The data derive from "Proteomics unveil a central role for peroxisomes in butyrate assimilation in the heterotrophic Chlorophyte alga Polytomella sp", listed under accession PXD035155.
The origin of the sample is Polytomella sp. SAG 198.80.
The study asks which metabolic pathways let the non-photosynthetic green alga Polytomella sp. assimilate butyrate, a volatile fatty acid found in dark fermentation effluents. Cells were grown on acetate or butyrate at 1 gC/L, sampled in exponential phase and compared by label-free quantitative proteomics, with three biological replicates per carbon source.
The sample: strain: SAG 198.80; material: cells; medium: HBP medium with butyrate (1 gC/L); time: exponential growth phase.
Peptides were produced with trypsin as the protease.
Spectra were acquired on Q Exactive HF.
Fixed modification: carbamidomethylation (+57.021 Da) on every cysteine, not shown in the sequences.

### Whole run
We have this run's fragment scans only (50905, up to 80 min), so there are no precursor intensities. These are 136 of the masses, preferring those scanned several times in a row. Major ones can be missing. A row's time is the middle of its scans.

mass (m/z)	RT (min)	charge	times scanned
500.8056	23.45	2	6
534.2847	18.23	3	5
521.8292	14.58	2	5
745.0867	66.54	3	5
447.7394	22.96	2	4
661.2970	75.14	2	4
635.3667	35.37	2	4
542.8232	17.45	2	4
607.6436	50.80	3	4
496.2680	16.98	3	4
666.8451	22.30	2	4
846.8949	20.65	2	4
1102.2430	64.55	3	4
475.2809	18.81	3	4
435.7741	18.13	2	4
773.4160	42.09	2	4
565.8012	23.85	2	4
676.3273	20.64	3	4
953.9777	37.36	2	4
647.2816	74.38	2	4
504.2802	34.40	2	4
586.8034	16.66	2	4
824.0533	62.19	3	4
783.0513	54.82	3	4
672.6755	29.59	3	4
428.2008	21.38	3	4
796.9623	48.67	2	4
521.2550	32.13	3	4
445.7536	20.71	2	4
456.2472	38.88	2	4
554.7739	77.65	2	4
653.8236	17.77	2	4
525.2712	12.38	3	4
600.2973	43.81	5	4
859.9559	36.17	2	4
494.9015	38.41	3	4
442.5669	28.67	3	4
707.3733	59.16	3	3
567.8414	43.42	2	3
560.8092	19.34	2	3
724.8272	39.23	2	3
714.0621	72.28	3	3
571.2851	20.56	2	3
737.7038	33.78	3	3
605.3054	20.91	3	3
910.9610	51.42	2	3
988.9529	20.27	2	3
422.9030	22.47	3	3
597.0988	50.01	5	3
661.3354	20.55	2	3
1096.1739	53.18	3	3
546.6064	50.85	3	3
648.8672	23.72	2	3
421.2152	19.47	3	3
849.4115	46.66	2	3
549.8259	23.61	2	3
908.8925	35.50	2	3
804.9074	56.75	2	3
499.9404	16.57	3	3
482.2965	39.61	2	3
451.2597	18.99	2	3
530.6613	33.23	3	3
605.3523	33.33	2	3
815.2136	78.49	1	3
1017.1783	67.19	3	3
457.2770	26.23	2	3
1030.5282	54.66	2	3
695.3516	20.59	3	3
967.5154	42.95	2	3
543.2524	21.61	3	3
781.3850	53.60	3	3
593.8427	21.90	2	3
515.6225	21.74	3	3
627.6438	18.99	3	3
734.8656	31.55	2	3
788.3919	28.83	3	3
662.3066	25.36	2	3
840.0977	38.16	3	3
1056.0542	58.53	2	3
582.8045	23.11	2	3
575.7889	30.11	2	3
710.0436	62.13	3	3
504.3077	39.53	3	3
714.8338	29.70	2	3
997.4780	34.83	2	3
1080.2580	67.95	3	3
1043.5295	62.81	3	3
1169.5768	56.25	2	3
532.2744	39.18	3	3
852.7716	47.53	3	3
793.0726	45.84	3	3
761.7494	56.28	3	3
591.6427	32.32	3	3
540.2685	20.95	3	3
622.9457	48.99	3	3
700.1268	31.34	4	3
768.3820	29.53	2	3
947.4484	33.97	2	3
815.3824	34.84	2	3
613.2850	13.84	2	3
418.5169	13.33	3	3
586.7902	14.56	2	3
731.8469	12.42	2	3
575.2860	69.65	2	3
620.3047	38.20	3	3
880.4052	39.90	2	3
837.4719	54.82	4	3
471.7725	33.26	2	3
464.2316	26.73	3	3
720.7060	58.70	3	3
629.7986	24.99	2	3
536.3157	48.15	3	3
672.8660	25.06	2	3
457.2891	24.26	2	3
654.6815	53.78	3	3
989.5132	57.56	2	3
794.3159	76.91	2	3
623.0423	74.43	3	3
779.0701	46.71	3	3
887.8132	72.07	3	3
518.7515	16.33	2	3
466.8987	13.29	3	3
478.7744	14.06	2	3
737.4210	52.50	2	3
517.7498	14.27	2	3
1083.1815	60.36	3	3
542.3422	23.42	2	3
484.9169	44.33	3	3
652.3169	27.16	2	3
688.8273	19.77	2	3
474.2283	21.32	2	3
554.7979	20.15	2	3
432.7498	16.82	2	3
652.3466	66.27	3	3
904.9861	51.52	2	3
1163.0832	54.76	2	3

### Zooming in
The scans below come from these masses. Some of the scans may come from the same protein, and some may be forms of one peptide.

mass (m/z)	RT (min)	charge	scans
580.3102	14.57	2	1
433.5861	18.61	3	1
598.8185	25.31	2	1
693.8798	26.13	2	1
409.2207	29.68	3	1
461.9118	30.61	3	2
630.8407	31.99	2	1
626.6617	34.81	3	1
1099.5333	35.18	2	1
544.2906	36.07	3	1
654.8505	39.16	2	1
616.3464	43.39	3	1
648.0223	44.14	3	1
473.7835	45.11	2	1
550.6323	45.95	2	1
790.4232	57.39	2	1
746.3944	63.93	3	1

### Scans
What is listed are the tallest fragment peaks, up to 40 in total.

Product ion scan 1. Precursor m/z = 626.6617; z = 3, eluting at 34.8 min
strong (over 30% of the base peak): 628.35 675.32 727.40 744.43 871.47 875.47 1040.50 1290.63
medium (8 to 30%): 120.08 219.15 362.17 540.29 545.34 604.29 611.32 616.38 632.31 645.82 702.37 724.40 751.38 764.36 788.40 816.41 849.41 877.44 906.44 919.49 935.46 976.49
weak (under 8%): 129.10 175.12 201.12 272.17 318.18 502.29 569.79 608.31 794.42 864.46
Top candidate: FVDLIGDDKMQAAVTVR
Assignment confidence: 0.99
Lower-ranked matches: none
Interpreted peaks: 175.12 [y1]; 545.34 [y5]; 616.38 [y6]; 744.43 [y7]; 875.47 [y8]; 502.29 [y9(2+)]; 1290.63 [y12]; 645.82 [y12(2+)]; 702.37 [y13(2+)]; 816.41 [y15(2+)]; 362.17 [b3]; 608.31 [y11-H2O(2+)]; 219.15 [a2]; 201.12 [VT internal]; 120.08 [imm. F]

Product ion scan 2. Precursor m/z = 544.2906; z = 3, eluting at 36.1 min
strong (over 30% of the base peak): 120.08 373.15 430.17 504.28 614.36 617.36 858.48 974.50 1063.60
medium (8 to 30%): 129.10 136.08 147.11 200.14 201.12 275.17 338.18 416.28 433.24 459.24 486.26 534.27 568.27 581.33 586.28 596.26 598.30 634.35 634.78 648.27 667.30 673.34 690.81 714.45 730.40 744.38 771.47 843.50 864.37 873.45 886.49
Top candidate: SLHM(ox)LFDGGQLGLVK
Assignment confidence: 0.90
Lower-ranked matches: none
Interpreted peaks: 147.11 [y1]; 416.28 [y4]; 714.45 [y7]; 771.47 [y8]; 886.49 [y9]; 201.12 [b2]; 338.18 [b3]; 598.30 [b5]; 129.10 [y1-H2O]; 120.08 [imm. F]

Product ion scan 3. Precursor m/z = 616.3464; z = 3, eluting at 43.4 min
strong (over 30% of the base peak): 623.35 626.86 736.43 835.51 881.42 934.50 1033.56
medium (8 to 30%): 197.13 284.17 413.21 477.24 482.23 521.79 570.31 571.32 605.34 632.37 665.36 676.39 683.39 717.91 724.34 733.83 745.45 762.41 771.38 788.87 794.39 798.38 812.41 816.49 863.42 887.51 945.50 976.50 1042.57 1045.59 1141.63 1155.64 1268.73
Top candidate: QIQELAESIVLPIEHK
Assignment confidence: 0.90
Lower-ranked matches: none
Interpreted peaks: 284.17 [y2]; 413.21 [y3]; 623.35 [y5]; 736.43 [y6]; 835.51 [y7]; 812.41 [b7]; 605.34 [y5-H2O]; 482.23 [b4-NH3]; 665.36 [b6-H2O]; 477.24 [PIEH internal]

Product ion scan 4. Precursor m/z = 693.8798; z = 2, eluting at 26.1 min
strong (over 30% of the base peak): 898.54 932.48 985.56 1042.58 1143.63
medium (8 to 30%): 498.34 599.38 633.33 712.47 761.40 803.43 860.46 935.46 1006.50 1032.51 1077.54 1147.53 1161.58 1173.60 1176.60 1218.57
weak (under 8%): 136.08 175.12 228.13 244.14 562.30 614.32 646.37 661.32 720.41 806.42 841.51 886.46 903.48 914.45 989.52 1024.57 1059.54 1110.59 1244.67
Top candidate: AATTGSGELTPLIR
Assignment confidence: 0.99
Lower-ranked matches: none
Interpreted peaks: 175.12 [y1]; 498.34 [y4]; 599.38 [y5]; 712.47 [y6]; 841.51 [y7]; 898.54 [y8]; 985.56 [y9]; 1042.58 [y10]; 1143.63 [y11]; 1244.67 [y12]; 1024.57 [y10-H2O]; 614.32 [y12-NH3(2+)]

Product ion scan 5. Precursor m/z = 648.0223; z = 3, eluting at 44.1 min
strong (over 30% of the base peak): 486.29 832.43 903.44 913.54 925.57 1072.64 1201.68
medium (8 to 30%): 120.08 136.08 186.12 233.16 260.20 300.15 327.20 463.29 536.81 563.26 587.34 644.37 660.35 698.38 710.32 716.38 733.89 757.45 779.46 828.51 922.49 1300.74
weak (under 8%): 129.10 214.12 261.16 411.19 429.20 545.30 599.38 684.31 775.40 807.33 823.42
Top candidate: NVEGLEVEFPTKLPELK
Assignment confidence: 0.99
Lower-ranked matches: none
Interpreted peaks: 260.20 [y2]; 486.29 [y4]; 599.38 [y5]; 828.51 [y7]; 925.57 [y8]; 463.29 [y8(2+)]; 1072.64 [y9]; 1201.68 [y10]; 1300.74 [y11]; 214.12 [b2]; 129.10 [y1-H2O]; 186.12 [a2]; 300.15 [EGL internal]; 327.20 [PTK internal]; 429.20 [EGLE internal]; 120.08 [imm. F]

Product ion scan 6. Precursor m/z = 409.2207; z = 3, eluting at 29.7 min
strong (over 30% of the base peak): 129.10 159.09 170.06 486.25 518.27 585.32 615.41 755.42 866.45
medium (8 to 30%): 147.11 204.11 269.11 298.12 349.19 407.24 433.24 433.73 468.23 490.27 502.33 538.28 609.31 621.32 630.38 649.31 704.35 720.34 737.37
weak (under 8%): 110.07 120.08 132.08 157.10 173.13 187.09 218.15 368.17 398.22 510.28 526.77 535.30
Top candidate: GVWQGLVHMAK
Assignment confidence: 0.99
Lower-ranked matches: none
Interpreted peaks: 147.11 [y1]; 218.15 [y2]; 349.19 [y3]; 486.25 [y4]; 585.32 [y5]; 755.42 [y7]; 157.10 [b2]; 468.23 [y4-H2O]; 866.45 [y8-NH3]; 526.77 [y9-NH3(2+)]; 129.10 [a2]; 269.11 [HM internal]; 368.17 [VHM internal]; 407.24 [GLVH internal]; 110.07 [imm. H]; 159.09 [imm. W]

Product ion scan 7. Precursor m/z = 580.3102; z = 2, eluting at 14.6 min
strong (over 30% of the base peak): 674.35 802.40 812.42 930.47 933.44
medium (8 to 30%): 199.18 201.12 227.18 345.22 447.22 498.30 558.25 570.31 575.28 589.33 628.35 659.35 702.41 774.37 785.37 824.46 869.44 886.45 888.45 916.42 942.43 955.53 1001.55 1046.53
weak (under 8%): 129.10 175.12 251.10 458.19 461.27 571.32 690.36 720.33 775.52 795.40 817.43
Top candidate: ILMQVQGNEK
Assignment confidence: 0.99
Lower-ranked matches: none
Interpreted peaks: 447.22 [y4]; 575.28 [y5]; 674.35 [y6]; 802.40 [y7]; 933.44 [y8]; 1046.53 [y9]; 227.18 [b2]; 129.10 [y1-H2O]; 558.25 [y5-NH3]; 785.37 [y7-NH3]; 916.42 [y8-NH3]; 199.18 [a2]

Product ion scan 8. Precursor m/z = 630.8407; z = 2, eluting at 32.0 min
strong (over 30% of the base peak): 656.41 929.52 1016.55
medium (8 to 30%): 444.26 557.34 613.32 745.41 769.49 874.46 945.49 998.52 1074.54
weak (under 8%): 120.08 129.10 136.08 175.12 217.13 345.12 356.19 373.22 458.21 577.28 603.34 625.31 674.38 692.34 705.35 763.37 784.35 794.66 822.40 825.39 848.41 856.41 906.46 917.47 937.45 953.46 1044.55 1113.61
Top candidate: FPSCIVLAPTR
Assignment confidence: 0.99
Lower-ranked matches: none
Interpreted peaks: 175.12 [y1]; 373.22 [y3]; 444.26 [y4]; 557.34 [y5]; 656.41 [y6]; 769.49 [y7]; 929.52 [y8]; 1016.55 [y9]; 1113.61 [y10]; 356.19 [y3-NH3]; 217.13 [a2]; 345.12 [PSC internal]; 458.21 [PSCI internal]; 120.08 [imm. F]

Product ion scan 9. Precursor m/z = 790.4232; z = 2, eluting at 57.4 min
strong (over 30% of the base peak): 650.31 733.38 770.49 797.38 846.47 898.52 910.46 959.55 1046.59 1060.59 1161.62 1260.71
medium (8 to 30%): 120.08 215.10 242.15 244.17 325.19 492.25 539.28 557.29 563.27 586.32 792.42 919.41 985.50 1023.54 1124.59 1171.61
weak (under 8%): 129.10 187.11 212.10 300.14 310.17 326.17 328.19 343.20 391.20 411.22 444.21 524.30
Top candidate: DVIQTLLFSATM(ox)PK
Assignment confidence: 0.99
Lower-ranked matches: none
Interpreted peaks: 244.17 [y2]; 391.20 [y3]; 492.25 [y4]; 650.31 [y6]; 797.38 [y7]; 910.46 [y8]; 1023.54 [y9]; 1124.59 [y10]; 215.10 [b2]; 328.19 [b3]; 557.29 [b5]; 129.10 [y1-H2O]; 586.32 [y6-CH4SO]; 846.47 [y8-CH4SO]; 959.55 [y9-CH4SO]; 1060.59 [y10-CH4SO]; 310.17 [b3-H2O]; 539.28 [b5-H2O]; 1171.61 [b11-H2O]; 187.11 [a2]; 325.19 [IQT-H2O internal]; 343.20 [IQT internal]; 120.08 [imm. F]

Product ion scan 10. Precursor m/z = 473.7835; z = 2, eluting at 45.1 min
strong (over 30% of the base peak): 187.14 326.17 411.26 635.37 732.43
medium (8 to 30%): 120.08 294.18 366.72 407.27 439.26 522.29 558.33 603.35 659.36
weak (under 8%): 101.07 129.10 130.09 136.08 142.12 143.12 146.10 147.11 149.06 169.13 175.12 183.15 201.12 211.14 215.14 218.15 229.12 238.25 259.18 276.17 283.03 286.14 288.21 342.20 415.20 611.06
Top candidate: TLPLDIFK
Assignment confidence: 0.99
Lower-ranked matches: none
Interpreted peaks: 147.11 [y1]; 294.18 [y2]; 407.27 [y3]; 522.29 [y4]; 635.37 [y5]; 732.43 [y6]; 366.72 [y6(2+)]; 215.14 [b2]; 129.10 [y1-H2O]; 130.09 [y1-NH3]; 276.17 [y2-H2O]; 187.14 [a2]; 183.15 [LP-CO internal]; 201.12 [LD-CO internal]; 211.14 [LP internal]; 229.12 [LD internal]; 326.17 [PLD internal]; 342.20 [LDI internal]; 439.26 [LPLD internal]; 120.08 [imm. F]

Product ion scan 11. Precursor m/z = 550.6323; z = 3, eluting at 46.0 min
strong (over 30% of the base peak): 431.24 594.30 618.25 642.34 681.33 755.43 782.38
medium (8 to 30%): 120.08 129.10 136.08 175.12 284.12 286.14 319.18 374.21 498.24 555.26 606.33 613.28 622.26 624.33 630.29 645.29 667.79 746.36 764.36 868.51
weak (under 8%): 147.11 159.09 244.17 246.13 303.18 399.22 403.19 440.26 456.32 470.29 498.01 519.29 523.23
Top candidate: DGLLKDLITSYGAGAR
Assignment confidence: 0.99
Lower-ranked matches: none
Interpreted peaks: 175.12 [y1]; 303.18 [y3]; 374.21 [y4]; 431.24 [y5]; 594.30 [y6]; 681.33 [y7]; 782.38 [y8]; 286.14 [b3]; 399.22 [b4]; 642.34 [b6]; 755.43 [b7]; 868.51 [b8]; 764.36 [y8-H2O]; 624.33 [b6-H2O]; 470.29 [LLKD internal]; 136.08 [imm. Y]

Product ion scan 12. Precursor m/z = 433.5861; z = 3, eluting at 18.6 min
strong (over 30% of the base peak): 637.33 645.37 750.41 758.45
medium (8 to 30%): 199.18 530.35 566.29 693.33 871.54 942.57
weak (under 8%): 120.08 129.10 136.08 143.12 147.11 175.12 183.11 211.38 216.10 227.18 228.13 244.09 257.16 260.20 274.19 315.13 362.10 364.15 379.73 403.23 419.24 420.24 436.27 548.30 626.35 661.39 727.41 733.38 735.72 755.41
Top candidate: INEALLDQVKR
Assignment confidence: 0.95
Lower-ranked matches: none
Interpreted peaks: 175.12 [y1]; 530.35 [y4]; 645.37 [y5]; 758.45 [y6]; 379.73 [y6(2+)]; 871.54 [y7]; 436.27 [y7(2+)]; 942.57 [y8]; 228.13 [b2]; 257.16 [y4-NH3(2+)]; 315.13 [NEA internal]

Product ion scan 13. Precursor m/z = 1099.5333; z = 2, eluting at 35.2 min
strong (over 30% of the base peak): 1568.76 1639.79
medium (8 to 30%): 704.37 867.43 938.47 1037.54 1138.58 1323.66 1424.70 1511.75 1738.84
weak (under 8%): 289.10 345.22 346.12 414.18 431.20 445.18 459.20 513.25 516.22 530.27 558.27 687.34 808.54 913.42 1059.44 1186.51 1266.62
Top candidate: LGCGAVAGSTGQTVAYPFDVAR isolated at M+1
Assignment confidence: 0.99
Lower-ranked matches: none
Interpreted peaks: 345.22 [y3]; 704.37 [y6]; 867.43 [y7]; 938.47 [y8]; 1037.54 [y9]; 1138.58 [y10]; 1323.66 [y12]; 1424.70 [y13]; 1511.75 [y14]; 1568.76 [y15]; 1639.79 [y16]; 459.20 [b5]; 558.27 [b6]; 687.34 [y6-NH3]; 913.42 [b11-H2O]; 431.20 [a5]; 289.10 [CGA internal]; 346.12 [GCGA internal]

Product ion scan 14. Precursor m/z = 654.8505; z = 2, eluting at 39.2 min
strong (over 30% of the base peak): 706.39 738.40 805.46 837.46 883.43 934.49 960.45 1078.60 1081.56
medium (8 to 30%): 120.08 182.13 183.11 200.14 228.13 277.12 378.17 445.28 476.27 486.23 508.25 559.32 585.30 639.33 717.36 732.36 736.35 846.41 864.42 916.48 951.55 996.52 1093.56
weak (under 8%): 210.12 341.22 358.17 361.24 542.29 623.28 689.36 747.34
Top candidate: QVFEVFNNLAK
Assignment confidence: 0.99
Lower-ranked matches: none
Interpreted peaks: 445.28 [y4]; 559.32 [y5]; 706.39 [y6]; 805.46 [y7]; 934.49 [y8]; 1081.56 [y9]; 228.13 [b2]; 864.42 [b7]; 542.29 [y5-NH3]; 689.36 [y6-NH3]; 916.48 [y8-H2O]; 210.12 [b2-H2O]; 358.17 [b3-NH3]; 486.23 [b4-H2O]; 585.30 [b5-H2O]; 846.41 [b7-H2O]; 960.45 [b8-H2O]; 200.14 [a2]; 277.12 [FE internal]; 120.08 [imm. F]
Likely co-fragmented peptide: GAVGALVVYDITK [z=2] - 361.24 [y3]; 476.27 [y4]; 639.33 [y5]; 738.40 [y6]; 1078.60 [y10]

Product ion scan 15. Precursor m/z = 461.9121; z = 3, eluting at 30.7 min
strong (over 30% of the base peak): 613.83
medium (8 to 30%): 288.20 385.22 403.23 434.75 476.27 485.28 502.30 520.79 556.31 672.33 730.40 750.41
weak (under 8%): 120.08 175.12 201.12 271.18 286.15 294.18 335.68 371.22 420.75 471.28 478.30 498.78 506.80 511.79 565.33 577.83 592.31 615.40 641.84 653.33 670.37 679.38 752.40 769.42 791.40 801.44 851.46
Top candidate: TVREEGFSALFK
Assignment confidence: 0.90
Lower-ranked matches: none
Interpreted peaks: 294.18 [y2]; 478.30 [y4]; 565.33 [y5]; 769.42 [y7]; 385.22 [y7(2+)]; 592.31 [y10(2+)]; 641.84 [y11(2+)]; 201.12 [b2]; 672.33 [b6]; 752.40 [y7-NH3]; 120.08 [imm. F]

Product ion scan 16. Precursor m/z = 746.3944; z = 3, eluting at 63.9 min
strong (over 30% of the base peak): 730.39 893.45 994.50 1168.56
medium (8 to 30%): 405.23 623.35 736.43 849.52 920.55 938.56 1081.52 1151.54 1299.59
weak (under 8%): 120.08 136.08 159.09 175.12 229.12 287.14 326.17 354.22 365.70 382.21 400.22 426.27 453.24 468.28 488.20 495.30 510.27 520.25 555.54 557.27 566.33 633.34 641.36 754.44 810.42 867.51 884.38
Top candidate: LGTGAIAGIIAMSSTYPLDMVR
Assignment confidence: 0.99
Lower-ranked matches: none
Interpreted peaks: 175.12 [y1]; 405.23 [y3]; 520.25 [y4]; 633.34 [y5]; 730.39 [y6]; 365.70 [y6(2+)]; 893.45 [y7]; 994.50 [y8]; 1081.52 [y9]; 1168.56 [y10]; 1299.59 [y11]; 400.22 [b5]; 641.36 [b8]; 754.44 [b9]; 938.56 [b11]; 1151.54 [y10-NH3]; 382.21 [b5-H2O]; 495.30 [b6-H2O]; 566.33 [b7-H2O]; 623.35 [b8-H2O]; 736.43 [b9-H2O]; 849.52 [b10-H2O]; 920.55 [b11-H2O]; 229.12 [LD internal]; 287.14 [GTGA internal]; 326.17 [PLD internal]; 136.08 [imm. Y]

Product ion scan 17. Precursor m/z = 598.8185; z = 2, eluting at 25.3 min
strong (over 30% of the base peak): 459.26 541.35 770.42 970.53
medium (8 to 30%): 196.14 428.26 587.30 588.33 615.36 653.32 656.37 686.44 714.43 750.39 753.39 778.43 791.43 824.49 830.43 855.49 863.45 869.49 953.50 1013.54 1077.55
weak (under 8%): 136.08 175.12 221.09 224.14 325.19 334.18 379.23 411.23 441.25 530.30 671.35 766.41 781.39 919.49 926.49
Top candidate: GYLLYGAPGTGK
Assignment confidence: 0.90
Lower-ranked matches: none
Interpreted peaks: 459.26 [y5]; 530.30 [y6]; 750.39 [y8]; 863.45 [y9]; 221.09 [b2]; 334.18 [b3]; 441.25 [y5-H2O]; 136.08 [imm. Y]

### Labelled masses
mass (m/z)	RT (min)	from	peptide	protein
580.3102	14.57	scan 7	ILMQVQGNEK	Mitochondrial carrier protein (A0A7S0YN92)
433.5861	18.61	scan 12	INEALLDQVKR	RNA helicase (A0A7S0UVH6)
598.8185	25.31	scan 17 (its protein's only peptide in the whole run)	GYLLYGAPGTGK	BCS1 N-terminal domain-containing protein (A0A7S0YIH0) (rests on one peptide)
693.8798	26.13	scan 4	AATTGSGELTPLIR	Mitochondrial carrier protein (A0A7S0YN92)
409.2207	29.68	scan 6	GVWQGLVHMAK	Mitochondrial carrier protein (A0A7S0YN92)
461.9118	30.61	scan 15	TVREEGFSALFK	Mitochondrial carrier protein (A0A7S0YN92)
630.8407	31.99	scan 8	FPSCIVLAPTR	RNA helicase (A0A7S0UVH6)
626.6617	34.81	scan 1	FVDLIGDDKMQAAVTVR	RNA helicase (A0A7S0UVH6)
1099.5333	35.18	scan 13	LGCGAVAGSTGQTVAYPFDVAR isolated at M+1	Mitochondrial carrier protein (A0A7S0YN92)
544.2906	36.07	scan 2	SLHM(ox)LFDGGQLGLVK	Large ribosomal subunit protein uL15/eL18 domain-containing protein (A0A7S0VE23)
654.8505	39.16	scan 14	QVFEVFNNLAK	RNA helicase (A0A7S0UVH6)
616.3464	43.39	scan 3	QIQELAESIVLPIEHK	AAA+ ATPase domain-containing protein (A0A7S0VM72)
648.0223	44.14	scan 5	NVEGLEVEFPTKLPELK	RNA helicase (A0A7S0UVH6)
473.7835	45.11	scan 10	TLPLDIFK	RNA helicase (A0A7S0UVH6)
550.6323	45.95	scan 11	DGLLKDLITSYGAGAR	RNA helicase (A0A7S0UVH6)
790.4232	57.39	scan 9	DVIQTLLFSATM(ox)PK	RNA helicase (A0A7S0UVH6)
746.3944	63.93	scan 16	LGTGAIAGIIAMSSTYPLDMVR	Mitochondrial carrier protein (A0A7S0YN92)

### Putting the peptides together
- Scans 1, 5, 8, 9, 10, 11, 12 and 14: 8 peptides of RNA helicase (PPAR00522_LOCUS5932, A0A7S0UVH6, Polytomella parva). These scans cover residues 92-99, 172-182, 187-197, 279-292, 308-324, 336-351, 580-590 and 618-634 of its 647 residues.
- Scans 4, 6, 7, 13, 15 and 16: 6 peptides of Mitochondrial carrier protein (PPAR00522_LOCUS17416, A0A7S0YN92, Polytomella parva). These scans cover residues 59-68, 72-82, 123-158, 237-258 and 292-303 of its 338 residues.